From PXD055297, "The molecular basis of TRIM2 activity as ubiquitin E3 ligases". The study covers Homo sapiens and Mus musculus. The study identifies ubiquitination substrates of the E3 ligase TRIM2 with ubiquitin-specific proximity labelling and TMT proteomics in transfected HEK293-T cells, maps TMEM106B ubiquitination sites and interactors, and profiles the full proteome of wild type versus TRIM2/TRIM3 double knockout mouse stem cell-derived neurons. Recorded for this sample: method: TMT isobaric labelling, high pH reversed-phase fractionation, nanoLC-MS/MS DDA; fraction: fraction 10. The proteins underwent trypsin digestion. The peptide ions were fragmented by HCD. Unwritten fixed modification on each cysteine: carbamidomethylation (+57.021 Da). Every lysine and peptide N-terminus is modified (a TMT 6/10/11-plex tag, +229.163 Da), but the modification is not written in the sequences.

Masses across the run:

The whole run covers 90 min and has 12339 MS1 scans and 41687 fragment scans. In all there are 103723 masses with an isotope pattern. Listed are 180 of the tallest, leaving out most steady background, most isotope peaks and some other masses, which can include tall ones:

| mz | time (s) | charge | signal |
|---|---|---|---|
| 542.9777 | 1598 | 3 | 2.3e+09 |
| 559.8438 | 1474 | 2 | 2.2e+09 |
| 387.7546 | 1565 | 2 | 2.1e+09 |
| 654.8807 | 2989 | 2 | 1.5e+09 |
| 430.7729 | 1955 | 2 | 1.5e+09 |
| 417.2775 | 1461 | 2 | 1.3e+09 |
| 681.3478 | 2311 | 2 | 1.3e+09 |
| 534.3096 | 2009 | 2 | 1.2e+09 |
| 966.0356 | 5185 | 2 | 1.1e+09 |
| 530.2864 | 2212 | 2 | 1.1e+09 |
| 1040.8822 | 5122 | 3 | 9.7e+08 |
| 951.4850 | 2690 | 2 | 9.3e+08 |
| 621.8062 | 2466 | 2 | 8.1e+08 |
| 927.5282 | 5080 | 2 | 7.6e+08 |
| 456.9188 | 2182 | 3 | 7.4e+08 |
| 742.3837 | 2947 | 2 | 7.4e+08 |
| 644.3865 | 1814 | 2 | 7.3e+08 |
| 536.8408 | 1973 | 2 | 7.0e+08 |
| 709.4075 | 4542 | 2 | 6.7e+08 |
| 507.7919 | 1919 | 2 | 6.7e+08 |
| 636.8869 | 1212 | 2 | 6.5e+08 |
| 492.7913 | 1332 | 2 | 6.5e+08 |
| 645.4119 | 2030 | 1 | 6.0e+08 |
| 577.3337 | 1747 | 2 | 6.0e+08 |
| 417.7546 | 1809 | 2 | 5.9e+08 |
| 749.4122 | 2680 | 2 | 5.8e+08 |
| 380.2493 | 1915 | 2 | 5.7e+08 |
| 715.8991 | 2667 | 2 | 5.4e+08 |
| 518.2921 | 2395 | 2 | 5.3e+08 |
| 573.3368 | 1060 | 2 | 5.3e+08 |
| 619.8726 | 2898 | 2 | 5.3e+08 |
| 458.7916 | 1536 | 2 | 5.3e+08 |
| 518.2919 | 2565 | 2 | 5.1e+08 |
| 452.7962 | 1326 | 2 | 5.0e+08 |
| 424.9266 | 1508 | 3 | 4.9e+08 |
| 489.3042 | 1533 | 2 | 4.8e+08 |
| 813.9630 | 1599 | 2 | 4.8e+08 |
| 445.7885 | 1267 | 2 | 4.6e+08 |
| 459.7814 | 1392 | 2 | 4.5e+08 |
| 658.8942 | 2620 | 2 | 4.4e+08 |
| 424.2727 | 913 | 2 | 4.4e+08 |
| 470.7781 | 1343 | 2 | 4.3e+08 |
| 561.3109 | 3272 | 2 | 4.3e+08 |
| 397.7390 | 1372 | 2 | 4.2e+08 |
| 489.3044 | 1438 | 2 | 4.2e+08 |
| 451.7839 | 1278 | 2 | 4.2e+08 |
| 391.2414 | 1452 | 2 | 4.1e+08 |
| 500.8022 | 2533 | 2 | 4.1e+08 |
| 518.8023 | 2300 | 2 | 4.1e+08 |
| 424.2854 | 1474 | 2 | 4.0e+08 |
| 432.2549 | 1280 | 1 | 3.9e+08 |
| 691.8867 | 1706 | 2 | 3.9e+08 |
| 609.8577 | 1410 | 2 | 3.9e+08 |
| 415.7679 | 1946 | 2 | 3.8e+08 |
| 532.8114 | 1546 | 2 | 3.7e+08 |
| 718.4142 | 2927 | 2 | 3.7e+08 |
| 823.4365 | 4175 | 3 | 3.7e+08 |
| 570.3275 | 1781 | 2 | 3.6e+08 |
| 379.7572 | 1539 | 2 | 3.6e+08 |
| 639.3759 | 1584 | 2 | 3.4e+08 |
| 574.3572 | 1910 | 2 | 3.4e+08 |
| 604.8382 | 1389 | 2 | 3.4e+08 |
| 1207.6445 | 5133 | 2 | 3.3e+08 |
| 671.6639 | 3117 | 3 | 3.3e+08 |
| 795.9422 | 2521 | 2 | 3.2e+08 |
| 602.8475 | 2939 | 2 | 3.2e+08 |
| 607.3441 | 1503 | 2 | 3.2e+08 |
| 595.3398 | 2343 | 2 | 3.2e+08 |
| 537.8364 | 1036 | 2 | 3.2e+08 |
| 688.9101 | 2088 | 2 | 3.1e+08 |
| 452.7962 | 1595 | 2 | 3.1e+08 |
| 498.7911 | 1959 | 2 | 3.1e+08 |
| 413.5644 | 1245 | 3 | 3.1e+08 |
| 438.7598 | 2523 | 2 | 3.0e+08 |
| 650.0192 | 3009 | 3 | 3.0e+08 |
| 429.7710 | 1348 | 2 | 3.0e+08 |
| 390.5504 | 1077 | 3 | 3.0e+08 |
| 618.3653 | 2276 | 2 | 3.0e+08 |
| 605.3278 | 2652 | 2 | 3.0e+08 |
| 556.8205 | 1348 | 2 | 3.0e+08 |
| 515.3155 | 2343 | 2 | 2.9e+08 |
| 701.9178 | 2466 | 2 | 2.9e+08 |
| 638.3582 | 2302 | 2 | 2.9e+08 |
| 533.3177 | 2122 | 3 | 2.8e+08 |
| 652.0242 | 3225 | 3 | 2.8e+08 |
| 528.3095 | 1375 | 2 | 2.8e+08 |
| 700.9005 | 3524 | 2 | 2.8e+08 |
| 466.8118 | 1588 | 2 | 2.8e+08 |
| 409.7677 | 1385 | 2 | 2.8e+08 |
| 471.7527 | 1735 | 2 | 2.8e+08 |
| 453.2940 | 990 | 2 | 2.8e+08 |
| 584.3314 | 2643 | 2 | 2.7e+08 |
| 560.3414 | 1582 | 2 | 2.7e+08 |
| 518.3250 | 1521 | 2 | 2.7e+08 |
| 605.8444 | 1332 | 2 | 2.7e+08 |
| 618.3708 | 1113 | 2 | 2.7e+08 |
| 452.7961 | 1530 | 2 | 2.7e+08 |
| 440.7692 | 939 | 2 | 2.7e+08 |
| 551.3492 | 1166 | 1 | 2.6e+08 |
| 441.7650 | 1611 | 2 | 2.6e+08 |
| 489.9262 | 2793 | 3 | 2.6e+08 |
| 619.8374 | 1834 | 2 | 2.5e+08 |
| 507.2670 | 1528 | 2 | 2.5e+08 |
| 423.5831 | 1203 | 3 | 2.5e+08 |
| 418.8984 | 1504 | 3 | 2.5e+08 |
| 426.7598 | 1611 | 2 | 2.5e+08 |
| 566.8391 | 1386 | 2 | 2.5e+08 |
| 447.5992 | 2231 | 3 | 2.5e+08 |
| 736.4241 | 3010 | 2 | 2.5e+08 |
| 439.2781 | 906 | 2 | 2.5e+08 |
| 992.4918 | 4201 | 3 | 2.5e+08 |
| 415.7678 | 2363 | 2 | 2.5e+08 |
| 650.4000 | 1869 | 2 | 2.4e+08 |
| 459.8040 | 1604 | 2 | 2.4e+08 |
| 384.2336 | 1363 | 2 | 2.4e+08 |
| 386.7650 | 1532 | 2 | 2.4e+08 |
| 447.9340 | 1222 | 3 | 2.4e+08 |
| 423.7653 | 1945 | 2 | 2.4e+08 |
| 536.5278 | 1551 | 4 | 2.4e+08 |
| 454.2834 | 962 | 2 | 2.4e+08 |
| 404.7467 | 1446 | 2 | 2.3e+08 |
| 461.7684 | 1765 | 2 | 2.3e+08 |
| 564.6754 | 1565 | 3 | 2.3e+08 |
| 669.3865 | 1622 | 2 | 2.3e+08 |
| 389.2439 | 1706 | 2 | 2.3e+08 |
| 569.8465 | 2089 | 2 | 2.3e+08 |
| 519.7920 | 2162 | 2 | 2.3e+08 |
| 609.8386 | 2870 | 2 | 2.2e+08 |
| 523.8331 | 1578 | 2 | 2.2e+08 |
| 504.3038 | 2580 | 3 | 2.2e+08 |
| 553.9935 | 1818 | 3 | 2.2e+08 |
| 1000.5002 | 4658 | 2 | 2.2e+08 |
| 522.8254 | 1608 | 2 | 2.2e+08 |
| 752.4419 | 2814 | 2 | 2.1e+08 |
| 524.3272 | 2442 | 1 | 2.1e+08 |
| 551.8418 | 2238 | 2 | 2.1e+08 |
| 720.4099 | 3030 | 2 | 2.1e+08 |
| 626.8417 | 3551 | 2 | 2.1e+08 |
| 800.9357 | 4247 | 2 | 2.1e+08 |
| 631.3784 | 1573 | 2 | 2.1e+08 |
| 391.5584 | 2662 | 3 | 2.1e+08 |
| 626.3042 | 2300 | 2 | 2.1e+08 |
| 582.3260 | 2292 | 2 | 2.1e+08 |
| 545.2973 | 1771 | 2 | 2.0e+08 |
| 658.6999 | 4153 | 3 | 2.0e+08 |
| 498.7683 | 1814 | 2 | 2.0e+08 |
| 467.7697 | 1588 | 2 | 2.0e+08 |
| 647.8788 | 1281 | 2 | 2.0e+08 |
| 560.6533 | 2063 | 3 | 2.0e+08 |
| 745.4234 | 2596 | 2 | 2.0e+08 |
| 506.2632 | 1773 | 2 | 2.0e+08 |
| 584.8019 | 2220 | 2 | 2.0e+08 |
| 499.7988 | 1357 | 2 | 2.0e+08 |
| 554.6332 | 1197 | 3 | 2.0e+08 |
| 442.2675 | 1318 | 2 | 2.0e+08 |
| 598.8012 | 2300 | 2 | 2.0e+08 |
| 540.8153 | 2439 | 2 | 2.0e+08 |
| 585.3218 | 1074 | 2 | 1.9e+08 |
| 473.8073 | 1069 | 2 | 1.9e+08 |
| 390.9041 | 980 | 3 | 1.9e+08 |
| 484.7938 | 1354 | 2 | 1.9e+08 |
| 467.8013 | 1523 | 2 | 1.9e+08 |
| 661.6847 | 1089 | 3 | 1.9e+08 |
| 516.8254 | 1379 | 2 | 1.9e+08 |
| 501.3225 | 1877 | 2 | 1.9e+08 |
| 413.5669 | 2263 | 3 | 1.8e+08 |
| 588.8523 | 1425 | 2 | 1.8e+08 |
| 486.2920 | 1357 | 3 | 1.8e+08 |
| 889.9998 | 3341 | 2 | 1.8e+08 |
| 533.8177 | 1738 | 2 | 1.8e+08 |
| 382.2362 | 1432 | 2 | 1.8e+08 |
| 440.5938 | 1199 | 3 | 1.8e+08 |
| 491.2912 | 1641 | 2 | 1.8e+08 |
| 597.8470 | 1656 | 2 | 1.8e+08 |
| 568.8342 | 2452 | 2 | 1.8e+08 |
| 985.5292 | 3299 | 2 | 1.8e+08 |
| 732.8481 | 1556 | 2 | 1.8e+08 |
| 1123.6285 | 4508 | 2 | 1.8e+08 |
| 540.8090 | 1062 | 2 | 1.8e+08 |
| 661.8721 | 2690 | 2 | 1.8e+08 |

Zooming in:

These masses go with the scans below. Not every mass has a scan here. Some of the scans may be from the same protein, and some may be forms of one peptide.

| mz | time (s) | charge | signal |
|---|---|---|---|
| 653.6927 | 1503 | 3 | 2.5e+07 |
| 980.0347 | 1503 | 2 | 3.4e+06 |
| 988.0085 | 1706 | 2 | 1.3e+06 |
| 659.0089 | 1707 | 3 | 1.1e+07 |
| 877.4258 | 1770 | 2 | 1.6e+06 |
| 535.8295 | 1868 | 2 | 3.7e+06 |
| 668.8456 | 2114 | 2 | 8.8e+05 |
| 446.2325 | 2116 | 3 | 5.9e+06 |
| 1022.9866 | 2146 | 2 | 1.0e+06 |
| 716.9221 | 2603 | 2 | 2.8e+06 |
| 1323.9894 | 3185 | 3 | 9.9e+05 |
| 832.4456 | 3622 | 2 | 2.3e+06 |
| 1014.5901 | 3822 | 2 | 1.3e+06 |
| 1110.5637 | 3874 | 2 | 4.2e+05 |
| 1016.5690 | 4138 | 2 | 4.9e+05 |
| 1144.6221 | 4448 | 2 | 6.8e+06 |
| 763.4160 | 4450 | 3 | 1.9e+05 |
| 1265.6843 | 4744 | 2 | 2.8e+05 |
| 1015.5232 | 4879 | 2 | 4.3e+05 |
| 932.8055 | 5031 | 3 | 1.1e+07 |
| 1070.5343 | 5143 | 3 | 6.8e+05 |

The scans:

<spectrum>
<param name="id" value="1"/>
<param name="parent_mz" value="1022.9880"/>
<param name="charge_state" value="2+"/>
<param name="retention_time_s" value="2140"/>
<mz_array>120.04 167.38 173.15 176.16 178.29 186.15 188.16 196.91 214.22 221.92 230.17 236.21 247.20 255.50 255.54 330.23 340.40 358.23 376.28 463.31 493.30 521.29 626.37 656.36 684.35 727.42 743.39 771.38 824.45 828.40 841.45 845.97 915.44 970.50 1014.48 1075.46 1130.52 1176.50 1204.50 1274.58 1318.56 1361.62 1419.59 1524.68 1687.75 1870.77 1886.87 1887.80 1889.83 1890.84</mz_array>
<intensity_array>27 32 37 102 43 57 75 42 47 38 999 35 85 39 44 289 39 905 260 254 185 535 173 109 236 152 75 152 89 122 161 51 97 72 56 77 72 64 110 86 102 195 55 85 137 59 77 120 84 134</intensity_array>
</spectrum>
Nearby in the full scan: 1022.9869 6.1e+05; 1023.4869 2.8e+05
Peak assignments: 376.28: y1, 463.31: y2, 626.37: y3, 727.42: y4, 841.45: y5, 970.50: y6, 1130.52: y7, 1274.58: y9, 1361.62: y10, 1524.68: y11, 1687.75: y12, 358.23: b1, 521.29: b2, 684.35: b3, 771.38: b4, 828.40: b5, 915.44: b6, 1075.46: b7, 1204.50: b8, 1318.56: b9, 1419.59: b10, 330.23: a1, 493.30: a2, 656.36: a3, 743.39: a4, 1014.48: parent-NH3^2+, 230.17: cleaved tag
Suggested sequence: QYYSGSCENTYSK (0.99)
Protein: Laminin subunit gamma-1 (Lamc1, P02468)

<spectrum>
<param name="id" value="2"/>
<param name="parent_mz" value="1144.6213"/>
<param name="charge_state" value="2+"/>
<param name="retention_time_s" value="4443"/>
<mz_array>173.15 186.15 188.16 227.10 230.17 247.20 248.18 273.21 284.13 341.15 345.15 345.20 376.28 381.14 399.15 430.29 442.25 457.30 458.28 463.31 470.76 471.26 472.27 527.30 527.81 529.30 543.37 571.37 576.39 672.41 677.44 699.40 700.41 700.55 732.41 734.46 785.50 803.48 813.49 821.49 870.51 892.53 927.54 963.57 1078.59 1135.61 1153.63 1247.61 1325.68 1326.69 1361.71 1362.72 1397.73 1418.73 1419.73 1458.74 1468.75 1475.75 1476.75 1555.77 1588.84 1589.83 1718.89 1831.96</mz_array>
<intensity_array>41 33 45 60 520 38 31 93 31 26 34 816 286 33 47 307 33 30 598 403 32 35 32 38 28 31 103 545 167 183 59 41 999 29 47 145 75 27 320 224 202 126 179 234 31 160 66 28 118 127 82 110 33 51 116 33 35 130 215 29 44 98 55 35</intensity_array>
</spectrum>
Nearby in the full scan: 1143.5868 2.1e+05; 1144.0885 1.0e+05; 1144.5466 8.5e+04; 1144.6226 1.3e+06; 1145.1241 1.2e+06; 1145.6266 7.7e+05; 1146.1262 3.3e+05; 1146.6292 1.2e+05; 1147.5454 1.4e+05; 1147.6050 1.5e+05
Peak assignments: 376.28: y1, 463.31: y2, 576.39: y3, 677.44: y4, 734.46: y5, 821.49: y6, 892.53: y7, 963.57: y8, 1078.59: y9, 1135.61: y10, 1361.71: y12, 1418.73: y13, 1475.75: y14, 1588.84: y15, 345.20: b1, 458.28: b2, 571.37: b3, 700.41: b4, 813.49: b5, 870.51: b6, 927.54: b7, 1153.63: b9, 1325.68: b11, 803.48: y6-H2O, 430.29: a2, 543.37: a3, 672.41: a4, 785.50: a5, 227.10: internal PE, 284.13: internal GPE, 341.15: internal GGPE, 399.15: internal PEGD, 230.17: cleaved tag, 1326.69: b11 isotope, 1362.72: y12 isotope, 1476.75: y14 isotope
Suggested sequence: DILELGGPEGDAASGTISK (0.99)
Protein: DNA methyltransferase 1-associated protein 1 (Dmap1, Q9JI44)

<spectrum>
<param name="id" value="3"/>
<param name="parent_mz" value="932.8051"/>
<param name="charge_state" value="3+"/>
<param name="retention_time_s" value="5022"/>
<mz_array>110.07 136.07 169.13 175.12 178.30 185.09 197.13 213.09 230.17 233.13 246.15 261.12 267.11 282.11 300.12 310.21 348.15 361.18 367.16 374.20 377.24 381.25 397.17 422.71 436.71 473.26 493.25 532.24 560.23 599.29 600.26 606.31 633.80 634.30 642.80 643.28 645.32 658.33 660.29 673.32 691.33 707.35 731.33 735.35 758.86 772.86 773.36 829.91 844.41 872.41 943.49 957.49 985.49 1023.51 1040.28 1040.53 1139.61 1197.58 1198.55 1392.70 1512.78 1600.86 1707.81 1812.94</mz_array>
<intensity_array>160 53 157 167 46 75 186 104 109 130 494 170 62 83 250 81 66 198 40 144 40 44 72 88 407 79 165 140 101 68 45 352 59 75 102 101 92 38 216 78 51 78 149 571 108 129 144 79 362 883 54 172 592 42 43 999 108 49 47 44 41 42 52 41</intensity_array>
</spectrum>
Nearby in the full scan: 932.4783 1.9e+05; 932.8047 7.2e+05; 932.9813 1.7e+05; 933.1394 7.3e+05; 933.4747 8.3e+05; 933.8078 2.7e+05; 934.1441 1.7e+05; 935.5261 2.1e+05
Peak assignments: 175.12: y1, 246.15: y2, 361.18: y3, 660.29: y6, 731.33: y7, 844.41: y8, 422.71: y8^2+, 943.49: y9, 1040.53: y10, 1139.61: y11, 377.24: b1, 606.31: b3, 735.35: b4, 872.41: b5, 436.71: b5^2+, 985.49: b6, 493.25: b6^2+, 1197.58: b8, 599.29: b8^2+, 642.80: b9^2+, 691.33: b10^2+, 772.86: b11^2+, 1023.51: y10-NH3, 633.80: b9-H2O^2+, 707.35: a4, 957.49: a6, 169.13: internal VP-CO, 185.09: internal SP, 197.13: internal VP, 213.09: internal PD, 233.13: internal PY-CO, 261.12: internal PY, 267.11: internal EH, 282.11: internal PDS-H2O, 300.12: internal PDS, 310.21: internal LVP, 348.15: internal SPY, 374.20: internal PYL, 381.25: internal PVIA, 397.17: internal PDSP, 560.23: internal PDSPY, 673.32: internal PDSPYL, 110.07: immonium H, 136.07: immonium Y, 230.17: cleaved tag, 634.30: b9-H2O^2+ isotope, 773.36: b11^2+ isotope
Suggested sequence: FNDEHIPDSPYLVPVIAPSDDAR (0.99)
Protein: Filamin-B (Flnb, Q80X90)

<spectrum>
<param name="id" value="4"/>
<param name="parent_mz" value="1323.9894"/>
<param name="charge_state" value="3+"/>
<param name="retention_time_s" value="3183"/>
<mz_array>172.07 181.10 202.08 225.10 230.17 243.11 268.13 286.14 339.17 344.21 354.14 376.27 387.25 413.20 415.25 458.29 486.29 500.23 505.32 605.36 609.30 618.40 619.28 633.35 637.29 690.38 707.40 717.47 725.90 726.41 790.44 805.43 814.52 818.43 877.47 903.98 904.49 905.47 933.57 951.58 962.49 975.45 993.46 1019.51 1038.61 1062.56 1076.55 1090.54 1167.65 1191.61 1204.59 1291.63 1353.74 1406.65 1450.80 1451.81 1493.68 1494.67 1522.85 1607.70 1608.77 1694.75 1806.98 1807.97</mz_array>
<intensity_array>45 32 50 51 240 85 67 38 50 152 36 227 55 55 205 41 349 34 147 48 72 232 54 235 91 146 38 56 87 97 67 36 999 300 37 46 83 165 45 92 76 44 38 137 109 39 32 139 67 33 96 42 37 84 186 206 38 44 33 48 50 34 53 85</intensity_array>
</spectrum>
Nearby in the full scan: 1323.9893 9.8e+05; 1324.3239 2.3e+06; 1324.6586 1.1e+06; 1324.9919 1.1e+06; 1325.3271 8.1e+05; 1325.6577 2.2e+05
Peak assignments: 376.27: y1, 505.32: y2, 618.40: y3, 717.47: y4, 814.52: y5, 951.58: y6, 1038.61: y7, 1167.65: y8, 1353.74: y10, 1450.80: y11, 725.90: y11^2+, 1806.98: y15, 903.98: y15^2+, 344.21: b1, 415.25: b2, 486.29: b3, 633.35: b4, 690.38: b5, 818.43: b6, 905.47: b7, 962.49: b8, 1019.51: b9, 1090.54: b10, 1204.59: b11, 1291.63: b12, 1406.65: b13, 1493.68: b14, 1694.75: b16, 933.57: y6-H2O, 387.25: a2, 458.29: a3, 605.36: a4, 790.44: a6, 877.47: a7, 172.07: internal GN, 202.08: internal NS, 225.10: internal SH, 243.11: internal GAN, 268.13: internal PTS-H2O, 286.14: internal PTS, 354.14: internal ESH, 413.20: internal PSVE, 500.23: internal PSVES, 637.29: internal PSVESH, 230.17: cleaved tag, 726.41: y11^2+ isotope, 904.49: y15^2+ isotope, 1451.81: y11 isotope, 1807.97: y15 isotope
Suggested sequence: NAAFGQSGGANSDSNSVGNAQPTSAPSVESHPVLEK (0.99)
Protein: YTH domain-containing family protein 1 (Ythdf1, P59326)

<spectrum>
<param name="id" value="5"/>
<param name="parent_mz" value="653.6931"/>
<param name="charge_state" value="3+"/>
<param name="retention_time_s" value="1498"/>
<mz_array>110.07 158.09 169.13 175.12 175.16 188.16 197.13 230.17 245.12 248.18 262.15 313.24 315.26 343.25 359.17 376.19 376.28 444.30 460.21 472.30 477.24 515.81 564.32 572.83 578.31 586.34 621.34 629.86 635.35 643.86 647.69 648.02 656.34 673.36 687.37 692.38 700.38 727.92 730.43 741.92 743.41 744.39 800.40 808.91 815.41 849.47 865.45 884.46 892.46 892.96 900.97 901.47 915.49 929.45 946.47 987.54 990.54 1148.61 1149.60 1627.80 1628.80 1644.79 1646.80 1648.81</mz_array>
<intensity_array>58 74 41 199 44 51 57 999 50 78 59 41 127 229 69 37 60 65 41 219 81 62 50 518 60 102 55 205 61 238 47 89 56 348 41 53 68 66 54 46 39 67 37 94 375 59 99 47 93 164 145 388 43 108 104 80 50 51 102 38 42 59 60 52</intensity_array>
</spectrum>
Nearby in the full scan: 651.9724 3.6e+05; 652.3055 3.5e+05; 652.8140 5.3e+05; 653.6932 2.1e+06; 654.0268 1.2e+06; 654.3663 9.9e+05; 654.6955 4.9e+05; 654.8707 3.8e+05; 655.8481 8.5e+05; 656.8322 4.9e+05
Peak assignments: 175.12: y1, 262.15: y2, 376.19: y3, 477.24: y4, 673.36: y6, 515.81: y7^2+, 572.83: y8^2+, 687.37: y10^2+, 744.39: y11^2+, 808.91: y12^2+, 343.25: b1, 472.30: b2, 586.34: b3, 700.38: b4, 815.41: b5, 929.45: b6, 643.86: b7^2+, 692.38: b8^2+, 741.92: b9^2+, 849.47: b11^2+, 158.09: y1-NH3, 245.12: y2-NH3, 359.17: y3-NH3, 460.21: y4-NH3, 656.34: y6-NH3, 564.32: y8-NH3^2+, 621.34: y9-H2O^2+, 800.40: y12-NH3^2+, 635.35: b7-NH3^2+, 884.46: b12-NH3^2+, 315.26: a1, 444.30: a2, 647.69: parent-H2O^3+, 648.02: parent-NH3^3+, 169.13: internal PV-CO, 197.13: internal PV, 230.17: cleaved tag
Suggested sequence: LENNDNKPVTNSR (0.99)
Protein: YTH domain-containing family protein 1 (Ythdf1, P59326) (or a close relative)

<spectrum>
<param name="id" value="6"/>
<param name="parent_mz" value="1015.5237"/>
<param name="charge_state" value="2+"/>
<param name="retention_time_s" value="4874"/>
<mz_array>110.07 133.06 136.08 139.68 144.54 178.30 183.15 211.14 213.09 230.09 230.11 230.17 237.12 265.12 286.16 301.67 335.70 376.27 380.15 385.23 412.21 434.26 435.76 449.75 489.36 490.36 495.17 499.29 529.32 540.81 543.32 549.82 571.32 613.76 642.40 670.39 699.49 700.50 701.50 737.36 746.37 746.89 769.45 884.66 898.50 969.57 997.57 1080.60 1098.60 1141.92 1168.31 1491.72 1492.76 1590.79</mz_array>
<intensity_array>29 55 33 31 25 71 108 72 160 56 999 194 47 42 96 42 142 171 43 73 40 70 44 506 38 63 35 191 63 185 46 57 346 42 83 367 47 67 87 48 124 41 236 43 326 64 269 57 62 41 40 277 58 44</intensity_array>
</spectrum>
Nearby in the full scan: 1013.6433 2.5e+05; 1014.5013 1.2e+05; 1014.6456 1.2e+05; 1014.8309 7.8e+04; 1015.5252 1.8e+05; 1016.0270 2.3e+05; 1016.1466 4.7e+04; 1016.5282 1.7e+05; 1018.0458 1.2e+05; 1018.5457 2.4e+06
Peak assignments: 133.06: y1, 230.11: y2, 434.26: b2, 571.32: b3, 670.39: b4, 769.45: b5, 898.50: b6, 997.57: b7, 1098.60: b8, 549.82: b8^2+, 1491.72: b11, 746.37: b11^2+, 1590.79: b12, 213.09: y2-NH3, 1080.60: b8-H2O, 540.81: b8-H2O^2+, 737.36: b11-H2O^2+, 543.32: a3, 969.57: a7, 183.15: internal PI-CO, 211.14: internal PI, 237.12: internal TY-CO, 265.12: internal TY, 495.17: internal TYDD, 110.07: immonium H, 136.08: immonium Y, 230.17: cleaved tag
Suggested sequence: GFHVVEVTYDDVPIPN (0.99)
Protein: Filamin-B (Flnb, Q80X90)

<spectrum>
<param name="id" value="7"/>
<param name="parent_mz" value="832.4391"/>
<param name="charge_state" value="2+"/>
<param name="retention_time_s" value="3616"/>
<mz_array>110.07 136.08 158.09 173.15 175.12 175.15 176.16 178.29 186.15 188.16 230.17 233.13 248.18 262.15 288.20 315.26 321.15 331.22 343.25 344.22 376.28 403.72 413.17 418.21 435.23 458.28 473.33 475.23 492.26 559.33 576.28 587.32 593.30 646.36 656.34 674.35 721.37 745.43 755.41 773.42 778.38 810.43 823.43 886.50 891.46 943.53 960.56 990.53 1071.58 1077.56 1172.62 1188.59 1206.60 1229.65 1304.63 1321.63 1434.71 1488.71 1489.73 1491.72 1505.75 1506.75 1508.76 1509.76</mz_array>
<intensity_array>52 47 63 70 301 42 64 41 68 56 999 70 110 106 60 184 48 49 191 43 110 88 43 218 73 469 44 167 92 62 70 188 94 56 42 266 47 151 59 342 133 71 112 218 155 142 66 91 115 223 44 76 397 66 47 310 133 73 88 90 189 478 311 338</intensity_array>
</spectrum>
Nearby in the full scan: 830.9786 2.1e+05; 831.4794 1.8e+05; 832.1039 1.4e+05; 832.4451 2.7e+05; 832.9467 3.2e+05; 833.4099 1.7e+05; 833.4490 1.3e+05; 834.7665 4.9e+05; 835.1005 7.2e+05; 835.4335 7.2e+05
Peak assignments: 175.12: y1, 435.23: y3, 492.26: y4, 593.30: y5, 721.37: y6, 778.38: y7, 891.46: y8, 990.53: y9, 1077.56: y10, 1206.60: y11, 1321.63: y12, 343.25: b1, 458.28: b2, 587.32: b3, 674.35: b4, 773.42: b5, 886.50: b6, 943.53: b7, 1071.58: b8, 1172.62: b9, 1229.65: b10, 158.09: y1-NH3, 321.15: y2-NH3, 418.21: y3-NH3, 475.23: y4-NH3, 576.28: y5-NH3, 1188.59: y11-H2O, 656.34: b4-H2O, 755.41: b5-H2O, 315.26: a1, 559.33: a3, 646.36: a4, 745.43: a5, 823.43: parent-H2O^2+, 136.08: immonium Y, 230.17: cleaved tag
Suggested sequence: LDESVLGQTGPYR (0.90)
Protein: Mitochondrial import inner membrane translocase subunit TIM44 (Timm44, O35857)

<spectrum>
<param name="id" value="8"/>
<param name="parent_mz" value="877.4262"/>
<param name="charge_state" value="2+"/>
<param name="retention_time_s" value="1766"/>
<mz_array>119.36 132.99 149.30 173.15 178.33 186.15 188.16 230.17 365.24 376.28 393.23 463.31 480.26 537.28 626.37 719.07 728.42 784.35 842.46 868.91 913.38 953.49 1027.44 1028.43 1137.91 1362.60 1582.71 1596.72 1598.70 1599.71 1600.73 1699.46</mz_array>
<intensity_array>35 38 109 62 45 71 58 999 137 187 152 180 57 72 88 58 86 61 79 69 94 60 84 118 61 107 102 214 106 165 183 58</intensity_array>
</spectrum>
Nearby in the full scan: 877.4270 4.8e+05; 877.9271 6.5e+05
Against scan 1, the neutral mass is about 291.12 Da lighter. Shared peaks include scan 1's y1, y2 and y3. Moved by the same mass: scan 1's b3 to 393.23 (b1 here), b4 to 480.26 (b2 here), b5 to 537.28 (b3 here), b7 to 784.35 (b5 here), b8 to 913.38 (b6 here).
Peak assignments: 376.28: y1, 463.31: y2, 626.37: y3, 393.23: b1, 480.26: b2, 537.28: b3, 784.35: b5, 913.38: b6, 1027.44: b7, 953.49: y6-NH3, 365.24: a1, 868.91: parent-NH3^2+, 230.17: cleaved tag
Suggested sequence: YSGSCENTYSK (0.99)
Protein: Laminin subunit gamma-1 (Lamc1, P02468)

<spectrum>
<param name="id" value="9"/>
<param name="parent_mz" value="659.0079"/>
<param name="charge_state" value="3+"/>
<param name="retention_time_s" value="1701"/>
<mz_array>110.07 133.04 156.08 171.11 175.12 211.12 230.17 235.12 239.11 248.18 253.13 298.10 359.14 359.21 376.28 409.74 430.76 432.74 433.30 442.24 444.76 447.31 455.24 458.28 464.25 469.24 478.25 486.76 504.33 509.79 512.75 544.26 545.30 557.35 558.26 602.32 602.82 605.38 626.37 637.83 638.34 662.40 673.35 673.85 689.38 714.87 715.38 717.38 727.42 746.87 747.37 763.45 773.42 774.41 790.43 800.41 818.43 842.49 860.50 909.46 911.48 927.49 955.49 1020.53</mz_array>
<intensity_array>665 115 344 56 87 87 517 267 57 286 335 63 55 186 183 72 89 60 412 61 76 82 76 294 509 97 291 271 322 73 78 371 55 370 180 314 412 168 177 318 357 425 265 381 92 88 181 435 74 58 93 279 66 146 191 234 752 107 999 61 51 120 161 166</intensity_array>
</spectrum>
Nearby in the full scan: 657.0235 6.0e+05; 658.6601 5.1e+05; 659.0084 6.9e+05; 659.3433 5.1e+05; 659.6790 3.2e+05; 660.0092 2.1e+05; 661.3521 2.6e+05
Peak assignments: 376.28: y1, 433.30: y2, 504.33: y3, 605.38: y4, 662.40: y5, 763.45: y6, 860.50: y7, 430.76: y7^2+, 1020.53: y8, 359.21: b1, 458.28: b2, 557.35: b3, 717.38: b4, 818.43: b5, 955.49: b6, 478.25: b6^2+, 558.26: b7^2+, 842.49: y7-H2O, 800.41: b5-H2O, 469.24: b6-H2O^2+, 689.38: a4, 790.43: a5, 927.49: a6, 211.12: internal TH-CO, 239.11: internal TH, 298.10: internal HC, 359.14: internal CPT, 110.07: immonium H, 133.04: immonium C(cam), 230.17: cleaved tag
Suggested sequence: EVVCTHCPTGTAGK (0.99)
Protein: Laminin subunit gamma-1 (Lamc1, P02468)

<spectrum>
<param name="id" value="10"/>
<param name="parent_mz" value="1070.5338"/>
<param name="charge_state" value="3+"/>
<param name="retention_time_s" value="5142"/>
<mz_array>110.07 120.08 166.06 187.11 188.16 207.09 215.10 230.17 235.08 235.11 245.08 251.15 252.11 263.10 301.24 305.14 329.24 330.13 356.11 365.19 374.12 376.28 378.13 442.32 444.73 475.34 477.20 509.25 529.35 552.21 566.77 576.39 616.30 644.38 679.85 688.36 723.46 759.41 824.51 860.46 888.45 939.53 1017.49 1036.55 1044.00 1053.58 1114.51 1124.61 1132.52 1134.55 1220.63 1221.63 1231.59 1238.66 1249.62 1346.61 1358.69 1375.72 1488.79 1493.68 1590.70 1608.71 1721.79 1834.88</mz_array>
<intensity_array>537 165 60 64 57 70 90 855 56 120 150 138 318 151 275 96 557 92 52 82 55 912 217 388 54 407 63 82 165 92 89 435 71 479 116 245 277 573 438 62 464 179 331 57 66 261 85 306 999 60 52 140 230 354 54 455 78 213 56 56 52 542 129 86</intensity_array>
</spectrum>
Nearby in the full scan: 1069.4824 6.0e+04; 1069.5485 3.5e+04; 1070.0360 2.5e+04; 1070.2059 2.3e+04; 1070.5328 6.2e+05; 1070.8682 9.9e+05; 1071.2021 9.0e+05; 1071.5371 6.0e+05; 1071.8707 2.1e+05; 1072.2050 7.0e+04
Peak assignments: 376.28: y1, 475.34: y2, 576.39: y3, 723.46: y4, 824.51: y5, 939.53: y6, 1053.58: y7, 1124.61: y8, 1238.66: y9, 1375.72: y10, 688.36: y10^2+, 1488.79: y11, 329.24: b1, 442.32: b2, 529.35: b3, 644.38: b4, 759.41: b5, 888.45: b6, 1017.49: b7, 1132.52: b8, 1231.59: b9, 1346.61: b10, 1493.68: b11, 1608.71: b12, 1721.79: b13, 1834.88: b14, 1036.55: y7-NH3, 1221.63: y9-NH3, 1358.69: y10-NH3, 679.85: y10-NH3^2+, 1114.51: b8-H2O, 1590.70: b12-H2O, 301.24: a1, 860.46: a6, 187.11: internal DV-CO, 215.10: internal DV, 235.11: internal DF-CO, 245.08: internal DE, 251.15: internal IH, 252.11: internal HN, 263.10: internal DF, 330.13: internal DVD, 356.11: internal DEE-H2O, 365.19: internal IHN, 374.12: internal DEE, 378.13: internal DFD, 477.20: internal DVDF, 110.07: immonium H, 120.08: immonium F, 230.17: cleaved tag
Suggested sequence: VLSDDEEDVDFDIIHNANDTFTVK (0.99)
Protein: Filamin-B (Flnb, Q80X90)

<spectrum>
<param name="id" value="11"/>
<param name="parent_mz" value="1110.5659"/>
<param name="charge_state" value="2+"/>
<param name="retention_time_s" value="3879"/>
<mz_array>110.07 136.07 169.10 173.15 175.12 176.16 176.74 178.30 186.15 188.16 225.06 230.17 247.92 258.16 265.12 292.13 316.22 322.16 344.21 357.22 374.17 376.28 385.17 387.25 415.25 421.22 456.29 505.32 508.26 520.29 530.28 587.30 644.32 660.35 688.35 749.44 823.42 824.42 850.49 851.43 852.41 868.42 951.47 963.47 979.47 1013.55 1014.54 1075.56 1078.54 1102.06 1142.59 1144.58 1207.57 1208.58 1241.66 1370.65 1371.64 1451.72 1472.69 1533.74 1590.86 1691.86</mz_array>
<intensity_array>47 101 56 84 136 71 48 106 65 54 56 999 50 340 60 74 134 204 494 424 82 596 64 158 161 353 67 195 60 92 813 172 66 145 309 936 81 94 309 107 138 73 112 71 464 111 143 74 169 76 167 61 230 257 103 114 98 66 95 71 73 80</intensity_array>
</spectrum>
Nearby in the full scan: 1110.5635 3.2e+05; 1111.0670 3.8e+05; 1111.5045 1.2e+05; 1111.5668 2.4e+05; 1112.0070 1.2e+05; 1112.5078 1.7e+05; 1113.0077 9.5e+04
Peak assignments: 376.28: y1, 505.32: y2, 749.44: y4, 850.49: y5, 1013.55: y6, 1142.59: y7, 1241.66: y8, 344.21: b1, 415.25: b2, 530.28: b3, 587.30: b4, 688.35: b5, 979.47: b7, 1078.54: b8, 1207.57: b9, 1370.65: b10, 316.22: a1, 387.25: a2, 660.35: a5, 951.47: a7, 265.12: internal TY, 292.13: internal YQ, 374.17: internal PFE, 136.07: immonium Y, 230.17: cleaved tag, 1208.58: b9 isotope
Suggested sequence: NADGTYQVEYTPFEK (0.99)
Protein: Filamin-B (Flnb, Q80X90)

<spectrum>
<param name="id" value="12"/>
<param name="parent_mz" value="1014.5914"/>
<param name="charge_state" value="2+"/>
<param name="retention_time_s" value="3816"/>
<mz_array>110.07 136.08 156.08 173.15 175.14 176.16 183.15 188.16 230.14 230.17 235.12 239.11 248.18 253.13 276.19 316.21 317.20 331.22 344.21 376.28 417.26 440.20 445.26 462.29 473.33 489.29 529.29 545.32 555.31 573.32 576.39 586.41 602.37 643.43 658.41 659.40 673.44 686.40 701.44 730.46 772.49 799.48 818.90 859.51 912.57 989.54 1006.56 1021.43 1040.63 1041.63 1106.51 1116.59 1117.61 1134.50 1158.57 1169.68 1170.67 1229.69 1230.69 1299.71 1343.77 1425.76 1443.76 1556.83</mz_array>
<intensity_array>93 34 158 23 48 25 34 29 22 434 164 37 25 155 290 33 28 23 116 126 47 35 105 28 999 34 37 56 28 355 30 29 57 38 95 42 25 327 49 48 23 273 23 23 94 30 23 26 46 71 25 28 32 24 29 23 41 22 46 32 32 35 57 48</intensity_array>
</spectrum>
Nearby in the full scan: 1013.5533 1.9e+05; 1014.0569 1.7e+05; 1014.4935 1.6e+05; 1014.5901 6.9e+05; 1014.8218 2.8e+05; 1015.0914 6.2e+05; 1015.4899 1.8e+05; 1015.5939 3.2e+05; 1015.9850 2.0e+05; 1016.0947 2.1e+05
Peak assignments: 376.28: y1, 473.33: y2, 586.41: y3, 643.43: y4, 730.46: y5, 859.51: y6, 1116.59: y8, 1229.69: y9, 344.21: b1, 445.26: b2, 573.32: b3, 686.40: b4, 799.48: b5, 912.57: b6, 1040.63: b7, 1169.68: b8, 555.31: b3-H2O, 316.21: a1, 417.26: a2, 545.32: a3, 658.41: a4, 230.17: cleaved tag, 1117.61: y8 isotope
Suggested sequence: NTQIIIQEESGIPK (0.99)
Protein: Methylmalonyl-CoA mutase, mitochondrial (Mmut, P16332)

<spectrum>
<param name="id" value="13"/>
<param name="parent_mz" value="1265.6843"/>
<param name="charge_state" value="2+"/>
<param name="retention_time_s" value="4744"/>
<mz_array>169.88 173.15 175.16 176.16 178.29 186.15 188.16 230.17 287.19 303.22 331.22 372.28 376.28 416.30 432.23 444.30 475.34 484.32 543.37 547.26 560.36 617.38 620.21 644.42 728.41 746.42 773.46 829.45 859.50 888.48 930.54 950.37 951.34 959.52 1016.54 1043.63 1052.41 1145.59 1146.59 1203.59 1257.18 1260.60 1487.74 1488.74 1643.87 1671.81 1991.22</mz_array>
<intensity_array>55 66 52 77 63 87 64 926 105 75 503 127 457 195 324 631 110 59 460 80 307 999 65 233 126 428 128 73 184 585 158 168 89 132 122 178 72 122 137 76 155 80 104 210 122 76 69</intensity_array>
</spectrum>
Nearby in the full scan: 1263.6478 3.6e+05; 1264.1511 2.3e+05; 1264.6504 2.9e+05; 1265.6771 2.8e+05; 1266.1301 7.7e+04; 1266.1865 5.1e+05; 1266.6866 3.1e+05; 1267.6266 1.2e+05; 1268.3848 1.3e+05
Peak assignments: 376.28: y1, 560.36: y3, 617.38: y4, 746.42: y5, 859.50: y6, 930.54: y7, 1043.63: y8, 331.22: b1, 444.30: b2, 543.37: b3, 644.42: b4, 773.46: b5, 888.48: b6, 959.52: b7, 1016.54: b8, 1145.59: b9, 1487.74: b13, 728.41: y5-H2O, 303.22: a1, 416.30: a2, 1257.18: parent-NH3^2+, 230.17: cleaved tag, 1146.59: b9 isotope
Suggested sequence: TIVTEDAGEGGLDLAIEGPSK (0.99)
Protein: Filamin-B (Flnb, Q80X90)

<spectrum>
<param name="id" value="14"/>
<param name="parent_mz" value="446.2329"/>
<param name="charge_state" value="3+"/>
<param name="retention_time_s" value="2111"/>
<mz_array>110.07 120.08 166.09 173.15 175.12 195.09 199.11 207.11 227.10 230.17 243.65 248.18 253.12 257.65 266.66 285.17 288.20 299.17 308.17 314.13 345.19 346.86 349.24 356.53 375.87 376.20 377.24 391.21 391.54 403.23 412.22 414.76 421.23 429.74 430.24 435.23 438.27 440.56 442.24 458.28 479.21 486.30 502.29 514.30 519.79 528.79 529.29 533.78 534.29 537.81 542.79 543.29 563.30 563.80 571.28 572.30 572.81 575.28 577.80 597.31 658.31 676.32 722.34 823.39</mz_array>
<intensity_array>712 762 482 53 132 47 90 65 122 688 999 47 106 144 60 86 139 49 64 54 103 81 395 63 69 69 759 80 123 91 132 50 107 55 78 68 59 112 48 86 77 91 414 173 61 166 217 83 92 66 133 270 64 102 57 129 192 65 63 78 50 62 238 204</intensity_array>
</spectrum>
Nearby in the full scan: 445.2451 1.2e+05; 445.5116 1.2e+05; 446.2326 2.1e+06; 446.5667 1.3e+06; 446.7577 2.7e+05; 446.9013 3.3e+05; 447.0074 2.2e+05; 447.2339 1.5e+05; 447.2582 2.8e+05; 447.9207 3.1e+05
Peak assignments: 166.09: y1, 253.12: y2, 479.21: y4, 722.34: y6, 823.39: y7, 377.24: b1, 514.30: b2, 257.65: b2^2+, 308.17: b3^2+, 429.74: b5^2+, 542.79: b7^2+, 299.17: b3-H2O^2+, 421.23: b5-NH3^2+, 533.78: b7-H2O^2+, 349.24: a1, 486.30: a2, 199.11: internal PE-CO, 227.10: internal PE, 314.13: internal PES, 345.19: internal TSR, 442.24: internal TSRP, 110.07: immonium H, 120.08: immonium F, 230.17: cleaved tag, 534.29: b7-H2O^2+ isotope
Suggested sequence: FHTSRPESF (0.98)
Protein: Laminin subunit gamma-1 (Lamc1, P02468) (or a close relative)

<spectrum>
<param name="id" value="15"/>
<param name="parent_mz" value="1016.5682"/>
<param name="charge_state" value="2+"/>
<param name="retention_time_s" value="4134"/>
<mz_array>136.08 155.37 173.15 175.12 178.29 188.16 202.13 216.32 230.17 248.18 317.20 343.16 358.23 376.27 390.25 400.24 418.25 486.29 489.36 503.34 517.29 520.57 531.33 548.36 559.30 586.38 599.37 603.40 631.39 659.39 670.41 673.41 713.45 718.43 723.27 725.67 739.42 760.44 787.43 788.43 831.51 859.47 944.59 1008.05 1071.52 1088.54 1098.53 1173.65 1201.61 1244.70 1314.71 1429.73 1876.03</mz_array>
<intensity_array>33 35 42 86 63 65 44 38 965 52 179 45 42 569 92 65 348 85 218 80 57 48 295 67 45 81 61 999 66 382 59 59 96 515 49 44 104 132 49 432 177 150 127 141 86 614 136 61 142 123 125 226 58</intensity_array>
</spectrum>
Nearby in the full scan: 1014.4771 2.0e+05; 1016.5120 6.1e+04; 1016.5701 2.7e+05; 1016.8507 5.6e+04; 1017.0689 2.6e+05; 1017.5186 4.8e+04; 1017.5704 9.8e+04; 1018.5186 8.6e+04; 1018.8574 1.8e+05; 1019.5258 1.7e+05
Peak assignments: 376.27: y1, 489.36: y2, 603.40: y3, 718.43: y4, 831.51: y5, 944.59: y6, 1244.70: y9, 317.20: b1, 418.25: b2, 531.33: b3, 659.39: b4, 788.43: b5, 859.47: b6, 1088.54: b8, 1201.61: b9, 1314.71: b10, 1429.73: b11, 586.38: y3-NH3, 400.24: b2-H2O, 1071.52: b8-NH3, 390.25: a2, 503.34: a3, 631.39: a4, 760.44: a5, 1008.05: parent-NH3^2+, 343.16: internal NDI, 230.17: cleaved tag
Suggested sequence: STLQEANDILN[Deamidated]NLK (0.99)
Protein: Laminin subunit gamma-1 (Lamc1, P02468)

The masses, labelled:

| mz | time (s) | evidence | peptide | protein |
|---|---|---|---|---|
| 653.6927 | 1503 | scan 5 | LENNDNKPVTNSR | Ythdf1 (or a close relative) |
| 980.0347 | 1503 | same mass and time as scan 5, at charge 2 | LENNDNKPVTNSR | Ythdf1 (or a close relative) |
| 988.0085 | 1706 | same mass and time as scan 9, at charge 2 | EVVCTHCPTGTAGK | Lamc1 |
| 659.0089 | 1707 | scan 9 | EVVCTHCPTGTAGK | Lamc1 |
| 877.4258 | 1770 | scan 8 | YSGSCENTYSK | Lamc1 |
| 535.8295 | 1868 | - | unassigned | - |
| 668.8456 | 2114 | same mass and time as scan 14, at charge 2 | FHTSRPESF | Lamc1 (or a close relative) |
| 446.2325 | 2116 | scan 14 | FHTSRPESF | Lamc1 (or a close relative) |
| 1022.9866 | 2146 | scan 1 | QYYSGSCENTYSK | Lamc1 |
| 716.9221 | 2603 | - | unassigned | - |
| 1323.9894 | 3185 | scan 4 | NAAFGQSGGANSDSNSVGNAQPTSAPSVESHPVLEK | Ythdf1 |
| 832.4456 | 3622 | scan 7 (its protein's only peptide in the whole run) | LDESVLGQTGPYR | Timm44 (rests on one peptide) |
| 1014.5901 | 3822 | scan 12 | NTQIIIQEESGIPK | Mmut |
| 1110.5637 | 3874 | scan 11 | NADGTYQVEYTPFEK | Flnb |
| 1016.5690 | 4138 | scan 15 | STLQEANDILN[Deamidated]NLK | Lamc1 |
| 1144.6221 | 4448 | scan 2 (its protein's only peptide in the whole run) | DILELGGPEGDAASGTISK | Dmap1 (rests on one peptide) |
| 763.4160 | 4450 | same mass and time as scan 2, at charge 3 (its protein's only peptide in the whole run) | DILELGGPEGDAASGTISK | Dmap1 (rests on one peptide) |
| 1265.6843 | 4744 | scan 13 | TIVTEDAGEGGLDLAIEGPSK | Flnb |
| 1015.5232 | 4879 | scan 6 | GFHVVEVTYDDVPIPN | Flnb |
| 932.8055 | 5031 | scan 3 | FNDEHIPDSPYLVPVIAPSDDAR | Flnb |
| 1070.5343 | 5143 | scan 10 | VLSDDEEDVDFDIIHNANDTFTVK | Flnb |

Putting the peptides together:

- Scans 1, 8, 9, 14 and 15: 5 peptides of Laminin subunit gamma-1 (Lamc1, P02468). These scans cover residues 150-158, 174-186, 787-800 and 1356-1369 of its 1607 residues. 1 of the peptides could also come from a close relative.
- Scans 3, 6, 10, 11 and 13: 5 peptides of Filamin-B (Flnb, Q80X90). These scans cover residues 787-810, 1285-1315, 1843-1863 and 2266-2288 of its 2602 residues.
- Scans 4 and 5: 2 peptides of YTH domain-containing family protein 1 (Ythdf1, P59326). These scans cover residues 335-370 and 494-506 of its 559 residues. 1 of the peptides could also come from a close relative.